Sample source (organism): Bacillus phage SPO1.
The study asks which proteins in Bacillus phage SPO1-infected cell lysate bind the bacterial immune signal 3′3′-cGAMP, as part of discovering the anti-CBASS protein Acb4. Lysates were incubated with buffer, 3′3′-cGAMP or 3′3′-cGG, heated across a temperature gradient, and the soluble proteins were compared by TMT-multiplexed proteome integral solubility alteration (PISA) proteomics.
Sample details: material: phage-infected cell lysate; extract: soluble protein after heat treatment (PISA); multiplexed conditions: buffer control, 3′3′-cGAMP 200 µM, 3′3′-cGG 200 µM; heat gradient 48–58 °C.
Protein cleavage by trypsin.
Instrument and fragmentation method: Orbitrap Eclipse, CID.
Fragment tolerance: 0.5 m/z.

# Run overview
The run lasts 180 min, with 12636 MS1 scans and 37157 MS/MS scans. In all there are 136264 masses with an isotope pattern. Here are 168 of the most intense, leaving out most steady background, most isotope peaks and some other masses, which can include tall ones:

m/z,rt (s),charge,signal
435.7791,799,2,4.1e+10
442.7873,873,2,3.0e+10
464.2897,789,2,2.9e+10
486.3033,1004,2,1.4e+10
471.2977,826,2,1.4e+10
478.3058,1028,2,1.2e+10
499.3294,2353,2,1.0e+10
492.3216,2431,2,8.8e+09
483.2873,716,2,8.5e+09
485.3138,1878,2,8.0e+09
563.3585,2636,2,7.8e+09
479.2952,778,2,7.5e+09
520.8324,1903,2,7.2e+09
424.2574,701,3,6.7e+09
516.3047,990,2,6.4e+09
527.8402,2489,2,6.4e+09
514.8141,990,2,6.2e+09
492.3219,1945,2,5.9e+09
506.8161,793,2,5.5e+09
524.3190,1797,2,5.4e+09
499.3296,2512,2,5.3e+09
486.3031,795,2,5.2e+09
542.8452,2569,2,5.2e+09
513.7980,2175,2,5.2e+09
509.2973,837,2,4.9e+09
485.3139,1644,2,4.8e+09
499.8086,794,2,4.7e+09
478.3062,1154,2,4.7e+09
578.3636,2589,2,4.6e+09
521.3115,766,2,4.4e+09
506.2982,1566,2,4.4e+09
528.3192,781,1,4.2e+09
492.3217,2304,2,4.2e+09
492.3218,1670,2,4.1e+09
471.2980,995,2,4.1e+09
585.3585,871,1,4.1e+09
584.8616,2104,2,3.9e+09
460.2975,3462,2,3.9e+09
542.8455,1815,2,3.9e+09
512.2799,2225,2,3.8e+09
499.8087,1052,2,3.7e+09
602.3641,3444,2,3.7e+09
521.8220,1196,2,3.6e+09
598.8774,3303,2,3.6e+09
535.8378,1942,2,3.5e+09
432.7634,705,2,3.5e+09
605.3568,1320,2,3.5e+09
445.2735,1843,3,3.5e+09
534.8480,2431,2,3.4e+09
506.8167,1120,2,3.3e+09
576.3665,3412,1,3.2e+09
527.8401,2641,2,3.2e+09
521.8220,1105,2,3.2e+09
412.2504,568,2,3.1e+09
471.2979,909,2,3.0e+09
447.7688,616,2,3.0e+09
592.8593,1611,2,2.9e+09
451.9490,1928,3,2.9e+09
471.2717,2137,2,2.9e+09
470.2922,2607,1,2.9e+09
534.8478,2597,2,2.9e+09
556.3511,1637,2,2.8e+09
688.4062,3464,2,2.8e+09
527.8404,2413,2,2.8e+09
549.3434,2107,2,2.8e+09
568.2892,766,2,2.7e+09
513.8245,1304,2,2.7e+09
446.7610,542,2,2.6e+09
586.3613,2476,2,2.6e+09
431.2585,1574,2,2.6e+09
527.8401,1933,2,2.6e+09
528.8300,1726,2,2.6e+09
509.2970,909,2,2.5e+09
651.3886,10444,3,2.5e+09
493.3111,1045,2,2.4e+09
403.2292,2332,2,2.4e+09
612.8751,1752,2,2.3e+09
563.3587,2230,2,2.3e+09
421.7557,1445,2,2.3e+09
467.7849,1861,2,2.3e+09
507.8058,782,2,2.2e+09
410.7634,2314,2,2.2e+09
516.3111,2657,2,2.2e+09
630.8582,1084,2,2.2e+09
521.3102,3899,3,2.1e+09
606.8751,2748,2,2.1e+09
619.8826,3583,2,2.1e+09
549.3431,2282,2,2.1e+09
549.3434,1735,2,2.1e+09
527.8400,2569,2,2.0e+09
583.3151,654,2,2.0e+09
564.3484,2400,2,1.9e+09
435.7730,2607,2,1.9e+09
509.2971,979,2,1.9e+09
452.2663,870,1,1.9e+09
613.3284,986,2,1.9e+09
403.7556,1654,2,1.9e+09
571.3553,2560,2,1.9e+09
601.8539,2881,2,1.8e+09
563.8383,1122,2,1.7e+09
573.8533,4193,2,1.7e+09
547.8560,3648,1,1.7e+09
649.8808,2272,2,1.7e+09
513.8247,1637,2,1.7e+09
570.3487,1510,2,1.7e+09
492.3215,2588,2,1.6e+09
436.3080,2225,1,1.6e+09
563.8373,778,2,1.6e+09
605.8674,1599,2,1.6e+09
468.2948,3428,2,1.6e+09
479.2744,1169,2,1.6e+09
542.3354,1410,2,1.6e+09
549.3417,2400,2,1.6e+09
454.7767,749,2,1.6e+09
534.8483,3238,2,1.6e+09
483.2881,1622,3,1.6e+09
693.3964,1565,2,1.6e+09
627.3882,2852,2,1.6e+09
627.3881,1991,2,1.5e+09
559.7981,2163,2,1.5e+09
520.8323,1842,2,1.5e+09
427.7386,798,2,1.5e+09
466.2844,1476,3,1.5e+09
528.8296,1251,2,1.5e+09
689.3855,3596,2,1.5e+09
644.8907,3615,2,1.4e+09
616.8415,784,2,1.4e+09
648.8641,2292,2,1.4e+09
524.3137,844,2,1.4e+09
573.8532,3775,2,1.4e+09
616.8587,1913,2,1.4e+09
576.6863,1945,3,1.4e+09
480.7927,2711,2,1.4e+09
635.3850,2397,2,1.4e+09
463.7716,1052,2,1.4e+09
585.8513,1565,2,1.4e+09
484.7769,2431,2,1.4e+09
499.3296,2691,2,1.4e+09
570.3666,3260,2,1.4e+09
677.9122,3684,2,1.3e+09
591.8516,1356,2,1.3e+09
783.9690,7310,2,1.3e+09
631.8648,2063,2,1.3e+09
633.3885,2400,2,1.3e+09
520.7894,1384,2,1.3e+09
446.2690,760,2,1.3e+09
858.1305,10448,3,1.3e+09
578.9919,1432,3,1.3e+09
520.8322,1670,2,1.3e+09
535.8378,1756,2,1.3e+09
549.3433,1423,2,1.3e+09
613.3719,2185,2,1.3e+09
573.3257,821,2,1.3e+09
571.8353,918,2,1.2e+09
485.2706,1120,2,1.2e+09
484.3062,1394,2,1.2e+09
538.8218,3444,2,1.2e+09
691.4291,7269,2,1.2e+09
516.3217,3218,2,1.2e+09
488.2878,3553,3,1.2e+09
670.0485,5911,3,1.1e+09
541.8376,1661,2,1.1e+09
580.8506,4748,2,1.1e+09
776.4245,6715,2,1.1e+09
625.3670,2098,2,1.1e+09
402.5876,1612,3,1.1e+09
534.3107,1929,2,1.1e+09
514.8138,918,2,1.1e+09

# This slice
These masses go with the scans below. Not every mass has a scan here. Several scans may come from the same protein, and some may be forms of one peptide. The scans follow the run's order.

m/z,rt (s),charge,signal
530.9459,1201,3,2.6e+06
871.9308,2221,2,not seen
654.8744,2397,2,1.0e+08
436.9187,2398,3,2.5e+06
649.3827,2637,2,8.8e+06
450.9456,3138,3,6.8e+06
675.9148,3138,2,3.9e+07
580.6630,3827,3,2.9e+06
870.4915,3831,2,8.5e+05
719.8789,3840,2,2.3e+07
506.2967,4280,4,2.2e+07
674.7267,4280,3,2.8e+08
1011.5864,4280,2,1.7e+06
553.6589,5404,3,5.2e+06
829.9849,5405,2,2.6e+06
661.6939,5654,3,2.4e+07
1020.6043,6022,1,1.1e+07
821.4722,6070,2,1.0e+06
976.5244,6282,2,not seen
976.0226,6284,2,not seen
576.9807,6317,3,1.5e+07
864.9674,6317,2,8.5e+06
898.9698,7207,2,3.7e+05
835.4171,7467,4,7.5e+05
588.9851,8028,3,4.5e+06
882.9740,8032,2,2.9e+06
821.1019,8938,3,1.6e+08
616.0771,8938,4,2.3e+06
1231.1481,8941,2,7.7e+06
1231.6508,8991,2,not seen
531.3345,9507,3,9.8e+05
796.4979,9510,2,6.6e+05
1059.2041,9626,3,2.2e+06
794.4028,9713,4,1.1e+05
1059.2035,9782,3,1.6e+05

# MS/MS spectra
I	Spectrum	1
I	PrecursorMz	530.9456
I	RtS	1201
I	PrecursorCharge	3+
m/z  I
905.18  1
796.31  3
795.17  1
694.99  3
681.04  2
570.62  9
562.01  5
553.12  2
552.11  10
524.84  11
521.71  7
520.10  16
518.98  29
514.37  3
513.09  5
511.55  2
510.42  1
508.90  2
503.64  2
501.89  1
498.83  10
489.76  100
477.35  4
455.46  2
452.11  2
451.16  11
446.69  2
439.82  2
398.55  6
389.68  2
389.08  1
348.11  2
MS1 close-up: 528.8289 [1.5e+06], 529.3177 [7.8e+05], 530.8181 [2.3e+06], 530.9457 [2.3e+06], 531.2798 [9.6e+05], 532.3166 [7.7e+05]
Ranking:
1) (+304.21)-M(+15.99)DQTNETK(+304.21) [secure]
Ions assigned:
  446.69 b(5)-H2O++
  451.16 y(1)+
  455.46 b(5)++
  524.84 prec-H2O+++
  552.11 y(2)+
  553.12 y(2)+ M+1
  570.62 b(7)++ or y(7)++
  694.99 b(3)+
  796.31 b(4)+

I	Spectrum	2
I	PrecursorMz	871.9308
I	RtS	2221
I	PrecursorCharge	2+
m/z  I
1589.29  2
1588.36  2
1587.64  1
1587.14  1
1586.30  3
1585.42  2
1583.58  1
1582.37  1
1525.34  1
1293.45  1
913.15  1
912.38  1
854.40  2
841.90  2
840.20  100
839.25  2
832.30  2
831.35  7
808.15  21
Ranking:
1) (+304.21)-M(+15.99)TYDEAM(+15.99)NK(+304.21) [uncertain]
Ions assigned:
  831.35 b(4)+
  832.30 b(4)+ M+1

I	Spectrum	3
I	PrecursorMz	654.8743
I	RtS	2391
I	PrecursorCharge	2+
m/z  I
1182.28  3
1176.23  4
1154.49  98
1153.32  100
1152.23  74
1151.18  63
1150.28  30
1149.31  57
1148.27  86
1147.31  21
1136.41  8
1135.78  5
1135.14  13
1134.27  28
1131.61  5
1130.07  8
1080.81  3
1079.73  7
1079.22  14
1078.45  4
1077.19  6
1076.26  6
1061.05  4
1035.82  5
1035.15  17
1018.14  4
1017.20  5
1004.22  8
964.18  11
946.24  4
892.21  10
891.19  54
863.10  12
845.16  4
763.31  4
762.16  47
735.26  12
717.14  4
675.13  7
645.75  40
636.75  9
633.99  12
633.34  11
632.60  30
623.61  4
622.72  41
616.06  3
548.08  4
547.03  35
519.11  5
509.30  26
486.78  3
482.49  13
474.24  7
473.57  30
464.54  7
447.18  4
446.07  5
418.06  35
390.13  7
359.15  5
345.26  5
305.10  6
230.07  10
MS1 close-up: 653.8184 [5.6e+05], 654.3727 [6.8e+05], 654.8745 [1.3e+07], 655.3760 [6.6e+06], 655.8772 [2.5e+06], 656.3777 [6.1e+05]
Ranking:
1) (+304.21)-LESTQTAVR [secure]
Ions assigned:
  390.13 a(1)+
  418.06 b(1)+
  519.11 a(2)+
  547.03 b(2)+
  548.08 b(2)+ M+1
  616.06 b(3)-H2O+
  633.99 b(3)+
  645.75 prec-H2O++
  675.13 y(6)+
  717.14 b(4)-H2O+
  735.26 b(4)+
  762.16 y(7)+
  763.31 y(7)+ M+1
  845.16 b(5)-H2O+
  863.10 b(5)+
  891.19 y(8)+
  892.21 y(8)+ M+1
  946.24 b(6)-H2O+
  964.18 b(6)+
  1017.20 b(7)-H2O+
  1035.15 b(7)+
  1134.27 b(8)+
  1135.14 b(8)+ M+1

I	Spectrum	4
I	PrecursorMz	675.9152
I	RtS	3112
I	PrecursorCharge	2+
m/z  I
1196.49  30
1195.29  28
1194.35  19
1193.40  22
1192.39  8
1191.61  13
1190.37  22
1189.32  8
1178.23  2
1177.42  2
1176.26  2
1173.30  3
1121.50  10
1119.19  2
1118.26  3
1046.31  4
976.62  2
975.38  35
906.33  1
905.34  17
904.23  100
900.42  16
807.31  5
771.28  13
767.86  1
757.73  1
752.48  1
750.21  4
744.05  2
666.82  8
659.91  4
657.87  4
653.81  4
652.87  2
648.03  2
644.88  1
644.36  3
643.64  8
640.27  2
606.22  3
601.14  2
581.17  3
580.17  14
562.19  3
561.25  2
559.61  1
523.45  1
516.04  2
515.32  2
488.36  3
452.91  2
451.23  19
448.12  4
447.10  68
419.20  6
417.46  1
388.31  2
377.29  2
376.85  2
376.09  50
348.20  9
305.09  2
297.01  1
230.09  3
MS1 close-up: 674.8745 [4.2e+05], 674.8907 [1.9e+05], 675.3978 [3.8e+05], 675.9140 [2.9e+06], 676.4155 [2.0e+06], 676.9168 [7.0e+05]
Ranking:
1) (+304.21)-AAPGAVEK(+304.21) [secure]
Ions assigned:
  348.20 a(1)+
  376.09 b(1)+
  419.20 a(2)+
  447.10 b(2)+
  448.12 b(2)+ M+1
  451.23 y(1)+
  488.36 y(7)++
  562.19 y(2)-H2O+
  580.17 y(2)+
  581.17 y(2)+ M+1
  601.14 b(4)+
  666.82 prec-H2O++
  750.21 y(4)+
  771.28 b(6)+
  807.31 y(5)+
  900.42 b(7)+
  904.23 y(6)+
  905.34 y(6)+ M+1
  975.38 y(7)+

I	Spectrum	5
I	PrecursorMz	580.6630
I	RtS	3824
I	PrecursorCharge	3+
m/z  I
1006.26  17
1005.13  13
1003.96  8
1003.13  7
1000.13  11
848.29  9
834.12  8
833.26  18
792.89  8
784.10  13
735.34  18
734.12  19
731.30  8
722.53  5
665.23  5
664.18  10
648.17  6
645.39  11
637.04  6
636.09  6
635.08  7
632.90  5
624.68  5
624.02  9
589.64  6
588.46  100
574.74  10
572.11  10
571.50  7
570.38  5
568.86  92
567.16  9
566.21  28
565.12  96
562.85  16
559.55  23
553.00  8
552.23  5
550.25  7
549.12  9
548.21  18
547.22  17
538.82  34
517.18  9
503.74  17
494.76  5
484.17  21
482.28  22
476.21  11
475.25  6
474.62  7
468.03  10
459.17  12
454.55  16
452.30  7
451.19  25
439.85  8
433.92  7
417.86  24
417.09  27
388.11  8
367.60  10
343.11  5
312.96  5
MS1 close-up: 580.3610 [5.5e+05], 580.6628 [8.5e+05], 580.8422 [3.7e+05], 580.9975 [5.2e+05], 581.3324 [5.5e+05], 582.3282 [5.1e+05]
Ranking:
1) (+304.21)-GSGEVVDQVNK(+304.21) [secure]
Ions assigned:
  367.60 b(5)++
  417.09 b(6)++
  451.19 y(1)+
  452.30 y(1)+ M+1
  454.55 y(5)++
  474.62 b(7)++
  503.74 y(6)++
  538.82 b(8)++
  547.22 y(2)-H2O+
  548.21 y(2)-NH3+
  549.12 y(2)-NH3+ M+1
  553.00 y(7)++
  565.12 y(2)+
  566.21 y(2)+ M+1
  574.74 prec-H2O+++
  588.46 b(9)++
  635.08 b(4)+
  645.39 b(10)++
  664.18 y(3)+
  665.23 y(3)+ M+1
  734.12 b(5)+
  833.26 b(6)+
  834.12 b(6)+ M+1
  1006.26 y(6)+

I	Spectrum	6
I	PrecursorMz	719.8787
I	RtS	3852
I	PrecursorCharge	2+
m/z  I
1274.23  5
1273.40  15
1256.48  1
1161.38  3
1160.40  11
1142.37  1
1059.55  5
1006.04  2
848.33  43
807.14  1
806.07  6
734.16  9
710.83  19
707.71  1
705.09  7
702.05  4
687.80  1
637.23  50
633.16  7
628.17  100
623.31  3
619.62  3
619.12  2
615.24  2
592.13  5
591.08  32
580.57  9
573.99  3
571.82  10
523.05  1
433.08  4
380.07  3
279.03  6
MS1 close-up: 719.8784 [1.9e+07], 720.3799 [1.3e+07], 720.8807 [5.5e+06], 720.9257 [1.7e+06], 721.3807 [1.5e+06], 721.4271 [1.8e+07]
Ranking:
1) (+304.21)-QSITNPNTIM(+15.99) [secure]
Ions assigned:
  279.03 y(2)+
  380.07 y(3)+
  433.08 b(1)+
  573.99 y(5)-NH3+
  591.08 y(5)+
  592.13 y(5)+ M+1
  615.24 b(3)-H2O+
  633.16 b(3)+
  705.09 y(6)+
  710.83 prec-H2O++
  734.16 b(4)+
  806.07 y(7)+
  807.14 y(7)+ M+1
  848.33 b(5)+
  1059.55 b(7)+
  1142.37 b(8)-H2O+
  1160.40 b(8)+
  1161.38 b(8)+ M+1
  1256.48 b(9)-NH3+
  1273.40 b(9)+
  1274.23 b(9)+ M+1

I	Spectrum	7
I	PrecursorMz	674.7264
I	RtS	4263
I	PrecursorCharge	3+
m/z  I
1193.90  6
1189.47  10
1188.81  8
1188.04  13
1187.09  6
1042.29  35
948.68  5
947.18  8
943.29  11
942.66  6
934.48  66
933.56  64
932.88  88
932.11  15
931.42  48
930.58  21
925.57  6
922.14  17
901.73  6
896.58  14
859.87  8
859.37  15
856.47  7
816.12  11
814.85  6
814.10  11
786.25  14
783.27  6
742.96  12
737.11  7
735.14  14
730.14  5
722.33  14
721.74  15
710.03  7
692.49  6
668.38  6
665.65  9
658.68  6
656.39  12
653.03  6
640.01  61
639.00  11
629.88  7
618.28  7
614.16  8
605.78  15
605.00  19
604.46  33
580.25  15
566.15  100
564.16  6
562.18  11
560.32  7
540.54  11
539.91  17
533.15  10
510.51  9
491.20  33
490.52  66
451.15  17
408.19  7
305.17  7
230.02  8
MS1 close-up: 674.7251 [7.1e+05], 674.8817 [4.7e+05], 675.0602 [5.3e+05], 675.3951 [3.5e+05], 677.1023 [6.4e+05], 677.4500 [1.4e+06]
Ranking:
1) (+304.21)-K(+304.21)QDVEAYEK(+304.21) [secure]
Ions assigned:
  451.15 y(1)+
  490.52 b(3)++
  540.54 b(4)++
  562.18 y(2)-H2O+
  580.25 y(2)+
  604.46 b(5)++
  640.01 b(6)++
  721.74 b(7)++
  786.25 b(8)++
  943.29 y(5)+
  1042.29 y(6)+

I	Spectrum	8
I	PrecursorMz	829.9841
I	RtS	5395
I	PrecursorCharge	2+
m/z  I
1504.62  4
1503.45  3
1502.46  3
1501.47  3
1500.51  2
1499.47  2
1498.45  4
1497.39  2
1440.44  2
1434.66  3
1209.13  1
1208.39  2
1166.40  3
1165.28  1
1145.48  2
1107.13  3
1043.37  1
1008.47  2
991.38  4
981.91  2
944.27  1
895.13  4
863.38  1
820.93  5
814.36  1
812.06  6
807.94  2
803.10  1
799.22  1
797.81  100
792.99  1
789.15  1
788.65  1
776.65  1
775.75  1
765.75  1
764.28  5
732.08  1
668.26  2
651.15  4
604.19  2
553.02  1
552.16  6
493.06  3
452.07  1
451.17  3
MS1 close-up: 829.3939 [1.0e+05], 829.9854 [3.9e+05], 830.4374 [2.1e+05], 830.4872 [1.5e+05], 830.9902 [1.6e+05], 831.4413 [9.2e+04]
Ranking:
1) (+304.21)-M(+15.99)TDGAVLVTK(+304.21) [secure]
Ions assigned:
  451.17 y(1)+
  552.16 y(2)+
  651.15 y(3)+
  668.26 b(3)+
  764.28 y(4)+
  820.93 prec-H2O++
  895.13 b(6)+
  991.38 y(7)+
  1008.47 b(7)+

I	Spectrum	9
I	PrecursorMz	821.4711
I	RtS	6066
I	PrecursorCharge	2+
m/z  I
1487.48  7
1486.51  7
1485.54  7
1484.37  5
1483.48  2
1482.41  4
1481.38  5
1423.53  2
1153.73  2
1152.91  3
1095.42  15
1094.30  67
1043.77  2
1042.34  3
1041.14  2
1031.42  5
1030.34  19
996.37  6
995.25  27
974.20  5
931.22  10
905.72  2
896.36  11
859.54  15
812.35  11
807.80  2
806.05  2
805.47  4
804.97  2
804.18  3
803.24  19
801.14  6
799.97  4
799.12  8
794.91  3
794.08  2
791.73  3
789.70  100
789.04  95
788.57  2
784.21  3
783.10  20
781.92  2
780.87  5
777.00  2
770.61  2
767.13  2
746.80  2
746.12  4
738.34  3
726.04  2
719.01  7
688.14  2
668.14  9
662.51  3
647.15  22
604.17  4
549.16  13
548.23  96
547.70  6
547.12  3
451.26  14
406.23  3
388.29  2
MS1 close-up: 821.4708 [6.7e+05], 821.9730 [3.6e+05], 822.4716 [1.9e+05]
Ranking:
1) (+304.21)-TM(+15.99)DDLVVPK(+304.21) [secure]
Ions assigned:
  406.23 b(1)+
  451.26 y(1)+
  548.23 y(2)+
  549.16 y(2)+ M+1
  647.15 y(3)+
  668.14 b(3)+
  783.10 b(4)+
  784.21 b(4)+ M+1
  812.35 prec-H2O++
  859.54 y(5)+
  896.36 b(5)+
  995.25 b(6)+
  996.37 b(6)+ M+1
  1094.30 b(7)+
  1095.42 b(7)+ M+1

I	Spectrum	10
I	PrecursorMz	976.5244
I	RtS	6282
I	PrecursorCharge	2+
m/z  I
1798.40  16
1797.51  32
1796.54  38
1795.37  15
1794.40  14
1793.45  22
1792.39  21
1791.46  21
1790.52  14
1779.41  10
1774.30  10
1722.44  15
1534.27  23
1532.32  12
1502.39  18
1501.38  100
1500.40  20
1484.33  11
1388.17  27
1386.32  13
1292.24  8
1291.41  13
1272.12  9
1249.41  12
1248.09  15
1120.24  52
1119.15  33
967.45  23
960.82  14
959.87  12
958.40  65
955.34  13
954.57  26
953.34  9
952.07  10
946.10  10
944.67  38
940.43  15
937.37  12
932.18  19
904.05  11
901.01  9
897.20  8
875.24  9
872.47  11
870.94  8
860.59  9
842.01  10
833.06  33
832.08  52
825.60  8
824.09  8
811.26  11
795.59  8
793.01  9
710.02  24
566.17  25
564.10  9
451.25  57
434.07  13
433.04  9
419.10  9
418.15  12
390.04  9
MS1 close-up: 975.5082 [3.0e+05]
Ranking:
1) (+304.21)-INQGDGGYYLDK(+304.21) at M+1 [secure]
Ions assigned:
  390.04 a(1)+
  418.15 b(1)+
  433.04 y(1)-H2O+
  434.07 y(1)-NH3+
  451.25 y(1)+
  566.17 y(2)+
  710.02 y(10)++
  832.08 b(5)+
  833.06 b(5)+ M+1
  842.01 y(4)+
  946.10 b(7)+
  1119.15 y(7)+
  1291.41 y(9)+
  1292.24 y(9)+ M+1
  1500.40 b(11)+

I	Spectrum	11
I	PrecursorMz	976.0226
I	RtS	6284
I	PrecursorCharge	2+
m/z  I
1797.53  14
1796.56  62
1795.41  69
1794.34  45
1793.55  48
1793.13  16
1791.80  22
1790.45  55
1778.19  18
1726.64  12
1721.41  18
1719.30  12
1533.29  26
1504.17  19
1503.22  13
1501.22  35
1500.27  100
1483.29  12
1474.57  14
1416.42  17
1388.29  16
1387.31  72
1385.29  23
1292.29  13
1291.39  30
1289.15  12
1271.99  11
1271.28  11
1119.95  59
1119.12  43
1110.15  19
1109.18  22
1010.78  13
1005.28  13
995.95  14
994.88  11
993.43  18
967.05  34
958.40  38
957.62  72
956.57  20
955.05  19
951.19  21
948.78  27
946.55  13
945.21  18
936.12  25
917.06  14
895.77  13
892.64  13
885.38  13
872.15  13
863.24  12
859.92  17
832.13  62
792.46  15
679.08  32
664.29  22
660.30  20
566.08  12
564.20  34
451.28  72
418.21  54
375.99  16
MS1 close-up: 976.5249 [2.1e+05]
Ranking:
1) (+304.21)-INQGDGGYYLDK(+304.21) [secure]
Ions assigned:
  418.21 b(1)+
  451.28 y(1)+
  566.08 y(2)+
  660.30 b(3)+
  679.08 y(3)+
  832.13 b(5)+
  872.15 b(6)-NH3+
  967.05 prec-H2O++
  1005.28 y(5)+
  1109.18 b(8)+
  1110.15 b(8)+ M+1
  1119.12 y(7)+
  1291.39 y(9)+
  1292.29 y(9)+ M+1
  1385.29 b(10)+
  1483.29 b(11)-NH3+
  1500.27 b(11)+
  1501.22 b(11)+ M+1
  1533.29 y(11)+

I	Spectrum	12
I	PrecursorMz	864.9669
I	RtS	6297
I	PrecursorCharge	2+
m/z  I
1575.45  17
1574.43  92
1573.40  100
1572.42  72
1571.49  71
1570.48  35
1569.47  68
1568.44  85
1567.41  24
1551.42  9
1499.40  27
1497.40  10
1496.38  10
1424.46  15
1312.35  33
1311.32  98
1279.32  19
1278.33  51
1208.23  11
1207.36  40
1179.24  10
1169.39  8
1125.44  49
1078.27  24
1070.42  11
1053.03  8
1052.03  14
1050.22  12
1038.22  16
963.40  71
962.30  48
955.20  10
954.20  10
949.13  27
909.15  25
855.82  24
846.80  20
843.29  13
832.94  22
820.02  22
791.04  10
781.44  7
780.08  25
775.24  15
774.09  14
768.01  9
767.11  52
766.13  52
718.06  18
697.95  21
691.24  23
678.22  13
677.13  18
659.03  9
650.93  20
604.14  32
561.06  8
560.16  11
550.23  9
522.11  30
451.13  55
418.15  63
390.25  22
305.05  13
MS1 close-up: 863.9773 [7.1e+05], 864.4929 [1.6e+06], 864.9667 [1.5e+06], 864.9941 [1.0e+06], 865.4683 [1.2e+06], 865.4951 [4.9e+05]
Ranking:
1) (+304.21)-LWSEEEEAK(+304.21) [secure]
Ions assigned:
  390.25 a(1)+ or y(4)++
  418.15 b(1)+
  451.13 y(1)+
  522.11 y(2)+
  604.14 b(2)+
  650.93 y(3)+
  691.24 b(3)+
  780.08 y(4)+
  820.02 b(4)+
  855.82 prec-H2O++
  909.15 y(5)+
  949.13 b(5)+
  1038.22 y(6)+
  1078.27 b(6)+
  1125.44 y(7)+
  1207.36 b(7)+
  1208.23 b(7)+ M+1
  1278.33 b(8)+
  1279.32 b(8)+ M+1
  1311.32 y(8)+
  1312.35 y(8)+ M+1

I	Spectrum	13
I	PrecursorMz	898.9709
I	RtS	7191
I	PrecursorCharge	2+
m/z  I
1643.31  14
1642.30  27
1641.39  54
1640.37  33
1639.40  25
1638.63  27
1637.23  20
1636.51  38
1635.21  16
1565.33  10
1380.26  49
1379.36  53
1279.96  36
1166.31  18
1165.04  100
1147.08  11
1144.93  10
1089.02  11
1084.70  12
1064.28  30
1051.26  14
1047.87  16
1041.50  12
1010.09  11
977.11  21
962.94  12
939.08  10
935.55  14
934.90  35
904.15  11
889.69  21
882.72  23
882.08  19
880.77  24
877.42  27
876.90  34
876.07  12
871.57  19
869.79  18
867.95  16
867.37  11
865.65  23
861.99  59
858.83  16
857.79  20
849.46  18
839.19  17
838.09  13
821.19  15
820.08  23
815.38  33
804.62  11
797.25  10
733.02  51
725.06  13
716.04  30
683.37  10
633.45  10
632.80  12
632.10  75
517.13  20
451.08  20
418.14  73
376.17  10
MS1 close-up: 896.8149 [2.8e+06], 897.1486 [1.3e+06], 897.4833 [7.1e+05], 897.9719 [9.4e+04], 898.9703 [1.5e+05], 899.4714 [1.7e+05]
Ranking:
1) (+304.21)-IVDTSDEW(+31.99)IVQR [favoured]
Ions assigned:
  418.14 b(1)+
  517.13 b(2)+
  632.10 b(3)+
  733.02 y(5)+ or b(4)+
  820.08 b(5)+
  821.19 b(5)+ M+1
  861.99 y(6)+
  889.69 prec-H2O++
  977.11 y(7)+
  1064.28 y(8)+ or b(7)+
  1379.36 y(11)+
  1380.26 y(11)+ M+1

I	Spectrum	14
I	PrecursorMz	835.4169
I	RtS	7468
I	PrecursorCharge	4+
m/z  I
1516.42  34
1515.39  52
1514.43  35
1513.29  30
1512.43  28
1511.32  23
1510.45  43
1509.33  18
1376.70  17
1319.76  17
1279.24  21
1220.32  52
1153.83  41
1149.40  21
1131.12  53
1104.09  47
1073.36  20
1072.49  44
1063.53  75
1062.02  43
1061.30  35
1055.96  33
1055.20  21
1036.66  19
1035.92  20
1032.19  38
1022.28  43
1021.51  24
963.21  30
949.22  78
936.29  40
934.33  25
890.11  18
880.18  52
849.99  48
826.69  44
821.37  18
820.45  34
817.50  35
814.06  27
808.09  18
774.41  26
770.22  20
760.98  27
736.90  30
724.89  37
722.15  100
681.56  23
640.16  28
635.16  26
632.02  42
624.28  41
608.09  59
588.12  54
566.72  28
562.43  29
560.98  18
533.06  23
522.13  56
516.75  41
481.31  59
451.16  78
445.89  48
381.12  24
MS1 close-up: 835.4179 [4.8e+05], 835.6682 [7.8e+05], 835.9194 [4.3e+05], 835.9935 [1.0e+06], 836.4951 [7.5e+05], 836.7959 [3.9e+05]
Ranking:
1) (+304.21)-GGNVEEAAYTGDGEHVNSDFLNGLHK(+304.21) [secure]
Ions assigned:
  381.12 b(5)++
  451.16 y(1)+
  533.06 b(3)+
  566.72 y(7)++
  588.12 y(2)+
  624.28 y(14)+++ or y(8)++
  632.02 b(4)+
  681.56 y(16)+++
  724.89 y(10)++
  760.98 b(5)+
  774.41 y(11)++
  890.11 b(6)+
  936.29 y(14)++ or y(23)+++
  1022.28 y(16)++
  1032.19 b(8)+
  1072.49 y(17)++
  1104.09 b(19)++
  1153.83 y(18)++
  1319.76 b(23)++

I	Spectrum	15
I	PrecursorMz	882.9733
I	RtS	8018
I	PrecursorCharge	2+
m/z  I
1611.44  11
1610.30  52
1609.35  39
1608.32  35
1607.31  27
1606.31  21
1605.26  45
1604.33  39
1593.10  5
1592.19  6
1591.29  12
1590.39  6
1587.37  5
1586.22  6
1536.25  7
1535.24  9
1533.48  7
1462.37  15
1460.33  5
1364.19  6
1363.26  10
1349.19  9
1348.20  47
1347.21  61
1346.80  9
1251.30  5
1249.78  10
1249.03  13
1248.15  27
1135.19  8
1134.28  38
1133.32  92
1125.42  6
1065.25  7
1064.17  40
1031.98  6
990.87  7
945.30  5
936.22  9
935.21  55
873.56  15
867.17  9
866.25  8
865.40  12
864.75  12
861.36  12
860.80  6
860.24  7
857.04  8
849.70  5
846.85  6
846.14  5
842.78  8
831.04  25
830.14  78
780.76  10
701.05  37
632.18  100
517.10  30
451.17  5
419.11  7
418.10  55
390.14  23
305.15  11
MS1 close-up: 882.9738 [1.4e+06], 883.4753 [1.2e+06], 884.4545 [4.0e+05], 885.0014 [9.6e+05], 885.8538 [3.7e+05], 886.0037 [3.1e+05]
Ranking:
1) (+304.21)-IVDTSDEWIVQR [secure]
Ions assigned:
  390.14 a(1)+
  418.10 b(1)+
  419.11 b(1)+ M+1
  517.10 b(2)+
  632.18 b(3)+
  701.05 y(5)+
  830.14 y(6)+
  831.04 y(6)+ M+1
  873.56 prec-H2O++
  935.21 b(6)+
  936.22 b(6)+ M+1
  945.30 y(7)+
  1064.17 b(7)+
  1065.25 b(7)+ M+1
  1133.32 y(9)+
  1134.28 y(9)+ M+1
  1248.15 y(10)+
  1249.03 y(10)+ M+1
  1347.21 y(11)+
  1348.20 y(11)+ M+1
  1363.26 b(9)+
  1364.19 b(9)+ M+1
  1462.37 b(10)+
  1590.39 b(11)+

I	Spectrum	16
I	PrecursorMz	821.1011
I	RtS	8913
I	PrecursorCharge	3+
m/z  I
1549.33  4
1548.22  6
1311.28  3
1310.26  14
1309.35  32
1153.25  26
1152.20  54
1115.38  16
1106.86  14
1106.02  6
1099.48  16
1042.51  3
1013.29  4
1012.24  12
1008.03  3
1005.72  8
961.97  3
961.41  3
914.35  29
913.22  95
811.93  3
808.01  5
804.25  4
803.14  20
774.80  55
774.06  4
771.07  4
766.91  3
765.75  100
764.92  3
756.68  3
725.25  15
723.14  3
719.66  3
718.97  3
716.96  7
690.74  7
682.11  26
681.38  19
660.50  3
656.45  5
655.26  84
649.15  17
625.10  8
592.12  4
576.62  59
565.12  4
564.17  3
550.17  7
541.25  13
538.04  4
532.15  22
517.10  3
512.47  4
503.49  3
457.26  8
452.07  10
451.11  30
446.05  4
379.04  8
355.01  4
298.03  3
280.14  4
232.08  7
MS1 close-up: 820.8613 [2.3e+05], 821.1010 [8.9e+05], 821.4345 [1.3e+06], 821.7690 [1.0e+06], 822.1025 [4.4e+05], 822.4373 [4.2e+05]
Ranking:
1) (+304.21)-GM(+15.99)EAVDTGAPISVPVGDVTLGR [secure]
Ions assigned:
  446.05 y(4)+
  541.25 y(11)-H2O++ or b(8)++
  550.17 y(11)++
  576.62 b(9)++
  625.10 b(10)++
  655.26 y(13)++
  690.74 y(14)++
  716.96 y(7)+
  725.25 b(12)++
  765.75 b(13)-H2O++
  774.80 b(13)++
  808.01 b(5)+
  913.22 y(9)+
  914.35 y(9)+ M+1
  1012.24 y(10)+
  1013.29 y(10)+ M+1
  1099.48 y(11)+
  1106.86 b(20)-H2O++ or b(20)-NH3++
  1115.38 b(20)++
  1152.20 b(9)+
  1153.25 b(9)+ M+1
  1309.35 y(13)+
  1310.26 y(13)+ M+1

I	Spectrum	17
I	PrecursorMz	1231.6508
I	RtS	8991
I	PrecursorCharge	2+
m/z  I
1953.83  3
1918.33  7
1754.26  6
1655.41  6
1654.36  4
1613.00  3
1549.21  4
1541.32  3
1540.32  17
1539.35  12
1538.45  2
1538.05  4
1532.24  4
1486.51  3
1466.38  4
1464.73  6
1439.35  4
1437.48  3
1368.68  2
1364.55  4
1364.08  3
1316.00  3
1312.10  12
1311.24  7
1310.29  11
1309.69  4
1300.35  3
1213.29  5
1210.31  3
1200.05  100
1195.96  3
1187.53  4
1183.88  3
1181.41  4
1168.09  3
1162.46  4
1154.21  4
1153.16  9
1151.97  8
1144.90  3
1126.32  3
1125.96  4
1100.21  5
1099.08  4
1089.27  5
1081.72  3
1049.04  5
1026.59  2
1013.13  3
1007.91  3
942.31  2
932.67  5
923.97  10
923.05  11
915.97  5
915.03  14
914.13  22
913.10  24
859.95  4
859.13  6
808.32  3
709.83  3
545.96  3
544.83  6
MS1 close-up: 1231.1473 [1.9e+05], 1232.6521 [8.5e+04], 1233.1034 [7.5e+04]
Ranking:
1) (+304.21)-GM(+15.99)EAVDTGAPISVPVGDVTLGR at M+1 [uncertain]
Ions assigned:
  913.10 y(9)+
  923.05 b(6)+
  1437.48 y(15)+
  1538.45 y(16)+

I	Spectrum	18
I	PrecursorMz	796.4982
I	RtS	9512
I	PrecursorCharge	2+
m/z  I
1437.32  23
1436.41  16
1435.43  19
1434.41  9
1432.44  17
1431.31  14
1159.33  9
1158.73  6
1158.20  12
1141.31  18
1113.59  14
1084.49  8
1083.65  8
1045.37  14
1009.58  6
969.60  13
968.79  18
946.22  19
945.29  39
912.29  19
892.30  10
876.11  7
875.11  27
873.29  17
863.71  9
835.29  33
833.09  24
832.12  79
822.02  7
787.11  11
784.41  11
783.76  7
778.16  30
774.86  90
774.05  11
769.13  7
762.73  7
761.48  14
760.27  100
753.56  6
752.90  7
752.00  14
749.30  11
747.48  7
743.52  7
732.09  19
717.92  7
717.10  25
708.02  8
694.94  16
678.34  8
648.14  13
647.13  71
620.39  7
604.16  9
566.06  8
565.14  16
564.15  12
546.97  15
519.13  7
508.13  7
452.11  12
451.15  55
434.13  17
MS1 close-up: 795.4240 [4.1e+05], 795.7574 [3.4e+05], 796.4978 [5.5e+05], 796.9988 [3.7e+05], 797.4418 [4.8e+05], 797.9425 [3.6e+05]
Ranking:
1) (+304.21)-ELGIDLPVK(+304.21) [secure]
Ions assigned:
  434.13 b(1)+ or y(1)-NH3+
  451.15 y(1)+
  452.11 y(1)+ M+1
  519.13 a(2)+
  546.97 b(2)+
  604.16 b(3)+
  647.13 y(3)+
  648.14 y(3)+ M+1
  717.10 b(4)+
  717.92 b(4)+ M+1
  760.27 y(4)+
  787.11 prec-H2O++
  832.12 b(5)+
  833.09 b(5)+ M+1
  875.11 y(5)+
  876.11 y(5)+ M+1
  945.29 b(6)+
  946.22 b(6)+ M+1
  1045.37 y(7)+
  1141.31 b(8)+

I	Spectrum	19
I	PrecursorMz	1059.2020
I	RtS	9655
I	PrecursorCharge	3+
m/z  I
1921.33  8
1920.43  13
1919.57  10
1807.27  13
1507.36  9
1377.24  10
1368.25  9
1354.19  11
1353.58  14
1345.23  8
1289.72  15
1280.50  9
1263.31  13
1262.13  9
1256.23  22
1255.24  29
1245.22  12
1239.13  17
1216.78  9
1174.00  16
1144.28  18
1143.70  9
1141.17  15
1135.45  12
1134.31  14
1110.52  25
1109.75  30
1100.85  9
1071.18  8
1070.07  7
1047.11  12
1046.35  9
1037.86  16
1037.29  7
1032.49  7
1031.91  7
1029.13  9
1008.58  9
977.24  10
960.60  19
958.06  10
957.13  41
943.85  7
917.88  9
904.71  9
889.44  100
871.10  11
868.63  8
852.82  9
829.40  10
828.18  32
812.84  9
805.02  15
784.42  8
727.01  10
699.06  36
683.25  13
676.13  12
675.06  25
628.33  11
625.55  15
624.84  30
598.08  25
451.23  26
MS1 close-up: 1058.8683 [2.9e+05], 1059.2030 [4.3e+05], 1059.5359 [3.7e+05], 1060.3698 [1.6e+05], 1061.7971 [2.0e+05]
Ranking:
1) (+304.21)-GAEITISASGADENDALNALEETM(+15.99)K(+304.21) at M+1 [probable]
Ions assigned:
  598.08 y(2)+
  628.33 y(8)++
  675.06 b(4)+
  676.13 b(4)+ M+1
  699.06 y(3)+
  828.18 y(4)+
  868.63 b(15)++
  889.44 b(6)+
  957.13 y(5)+
  958.06 y(5)+ M+1
  960.60 b(17)++
  1047.11 b(8)+
  1109.75 b(20)++
  1134.31 b(9)+
  1135.45 b(9)+ M+1
  1141.17 y(7)+
  1143.70 y(19)++
  1174.00 b(21)++
  1255.24 y(8)+
  1256.23 y(8)+ M+1
  1353.58 b(24)-H2O++
  1368.25 y(9)+
  1377.24 b(12)+
  1919.57 b(17)+
  1920.43 b(17)+ M+1

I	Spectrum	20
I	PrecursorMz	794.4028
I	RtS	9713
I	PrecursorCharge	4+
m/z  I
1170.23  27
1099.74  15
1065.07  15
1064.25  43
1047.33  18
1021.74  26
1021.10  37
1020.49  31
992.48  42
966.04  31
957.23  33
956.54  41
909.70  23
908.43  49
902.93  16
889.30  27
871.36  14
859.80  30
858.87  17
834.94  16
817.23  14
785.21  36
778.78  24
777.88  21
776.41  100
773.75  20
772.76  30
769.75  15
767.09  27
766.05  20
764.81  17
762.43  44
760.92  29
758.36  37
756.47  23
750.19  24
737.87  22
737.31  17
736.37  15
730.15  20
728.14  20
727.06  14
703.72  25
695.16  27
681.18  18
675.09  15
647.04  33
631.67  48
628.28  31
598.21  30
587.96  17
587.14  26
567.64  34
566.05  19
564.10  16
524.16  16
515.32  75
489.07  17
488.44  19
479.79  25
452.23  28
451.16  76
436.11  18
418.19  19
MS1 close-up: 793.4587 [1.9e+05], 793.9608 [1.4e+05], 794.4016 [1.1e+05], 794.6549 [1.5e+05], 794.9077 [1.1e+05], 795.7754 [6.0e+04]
Ranking:
1) (+304.21)-GAEITISASGADENDALNALEETM(+15.99)K(+304.21) [secure]
Ions assigned:
  451.16 y(1)+
  452.23 y(1)+ M+1
  598.21 y(2)+
  628.28 y(8)++
  675.09 b(4)+
  758.36 b(5)-H2O+
  776.41 b(5)+
  777.88 y(11)++
  834.94 y(12)++
  871.36 b(6)-H2O+
  889.30 b(6)+
  957.23 y(5)+ or y(14)++
  992.48 y(15)++
  1021.10 y(16)++
  1047.33 b(8)+
  1064.25 y(17)++

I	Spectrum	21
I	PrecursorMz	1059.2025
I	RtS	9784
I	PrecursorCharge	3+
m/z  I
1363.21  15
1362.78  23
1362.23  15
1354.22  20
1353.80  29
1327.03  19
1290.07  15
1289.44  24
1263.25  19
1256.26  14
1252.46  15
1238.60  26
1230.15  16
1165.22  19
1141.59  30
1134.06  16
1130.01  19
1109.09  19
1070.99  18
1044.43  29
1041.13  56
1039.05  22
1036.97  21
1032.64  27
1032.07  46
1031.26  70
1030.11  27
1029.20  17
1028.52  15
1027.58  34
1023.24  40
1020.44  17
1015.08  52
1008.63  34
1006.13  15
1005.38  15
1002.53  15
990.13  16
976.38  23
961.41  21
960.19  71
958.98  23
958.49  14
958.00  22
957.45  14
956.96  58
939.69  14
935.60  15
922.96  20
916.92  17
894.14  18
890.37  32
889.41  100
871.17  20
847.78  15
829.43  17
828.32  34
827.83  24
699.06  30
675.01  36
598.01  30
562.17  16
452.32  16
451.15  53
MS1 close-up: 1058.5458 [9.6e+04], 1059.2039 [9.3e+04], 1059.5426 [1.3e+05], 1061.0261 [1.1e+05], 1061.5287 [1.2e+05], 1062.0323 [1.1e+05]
Ranking:
1) (+304.21)-GAEITISASGADENDALNALEETM(+15.99)K(+304.21) at M+1 [secure]
Ions assigned:
  451.15 y(1)+
  452.32 y(1)+ M+1
  562.17 b(3)+
  598.01 y(2)+
  675.01 b(4)+
  699.06 y(3)+
  828.32 y(4)+
  829.43 y(4)+ M+1
  889.41 b(6)+
  890.37 b(6)+ M+1
  956.96 y(14)++
  957.45 y(5)+
  960.19 b(17)++
  976.38 b(7)+
  1008.63 b(18)-H2O++
  1141.59 y(7)+
  1362.78 b(24)++ or y(23)-H2O++

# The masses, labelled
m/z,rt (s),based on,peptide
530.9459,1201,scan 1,(+304.21)-M(+15.99)DQTNETK(+304.21)
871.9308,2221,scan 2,(+304.21)-M(+15.99)TYDEAM(+15.99)NK(+304.21) (uncertain)
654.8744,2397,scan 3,(+304.21)-LESTQTAVR
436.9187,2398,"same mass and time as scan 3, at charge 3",(+304.21)-LESTQTAVR
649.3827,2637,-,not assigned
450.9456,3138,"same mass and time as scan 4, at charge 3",(+304.21)-AAPGAVEK(+304.21)
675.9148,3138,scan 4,(+304.21)-AAPGAVEK(+304.21)
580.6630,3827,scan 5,(+304.21)-GSGEVVDQVNK(+304.21)
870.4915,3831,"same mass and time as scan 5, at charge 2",(+304.21)-GSGEVVDQVNK(+304.21)
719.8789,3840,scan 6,(+304.21)-QSITNPNTIM(+15.99)
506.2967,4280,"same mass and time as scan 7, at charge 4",(+304.21)-K(+304.21)QDVEAYEK(+304.21)
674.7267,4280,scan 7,(+304.21)-K(+304.21)QDVEAYEK(+304.21)
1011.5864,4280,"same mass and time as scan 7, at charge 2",(+304.21)-K(+304.21)QDVEAYEK(+304.21)
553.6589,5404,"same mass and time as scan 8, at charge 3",(+304.21)-M(+15.99)TDGAVLVTK(+304.21)
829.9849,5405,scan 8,(+304.21)-M(+15.99)TDGAVLVTK(+304.21)
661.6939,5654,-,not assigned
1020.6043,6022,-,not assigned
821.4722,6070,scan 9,(+304.21)-TM(+15.99)DDLVVPK(+304.21)
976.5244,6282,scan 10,(+304.21)-INQGDGGYYLDK(+304.21) at M+1
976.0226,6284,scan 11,(+304.21)-INQGDGGYYLDK(+304.21)
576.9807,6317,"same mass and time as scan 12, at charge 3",(+304.21)-LWSEEEEAK(+304.21)
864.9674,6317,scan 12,(+304.21)-LWSEEEEAK(+304.21)
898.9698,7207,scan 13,(+304.21)-IVDTSDEW(+31.99)IVQR (uncertain)
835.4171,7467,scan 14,(+304.21)-GGNVEEAAYTGDGEHVNSDFLNGLHK(+304.21)
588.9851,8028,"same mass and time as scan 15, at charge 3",(+304.21)-IVDTSDEWIVQR
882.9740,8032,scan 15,(+304.21)-IVDTSDEWIVQR
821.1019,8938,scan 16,(+304.21)-GM(+15.99)EAVDTGAPISVPVGDVTLGR
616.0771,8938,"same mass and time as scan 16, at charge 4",(+304.21)-GM(+15.99)EAVDTGAPISVPVGDVTLGR
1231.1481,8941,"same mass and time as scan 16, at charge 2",(+304.21)-GM(+15.99)EAVDTGAPISVPVGDVTLGR
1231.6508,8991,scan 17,(+304.21)-GM(+15.99)EAVDTGAPISVPVGDVTLGR at M+1 (only a guess)
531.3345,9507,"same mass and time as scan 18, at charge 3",(+304.21)-ELGIDLPVK(+304.21)
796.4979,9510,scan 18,(+304.21)-ELGIDLPVK(+304.21)
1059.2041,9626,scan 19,(+304.21)-GAEITISASGADENDALNALEETM(+15.99)K(+304.21) at M+1
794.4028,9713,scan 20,(+304.21)-GAEITISASGADENDALNALEETM(+15.99)K(+304.21)
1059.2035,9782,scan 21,(+304.21)-GAEITISASGADENDALNALEETM(+15.99)K(+304.21) at M+1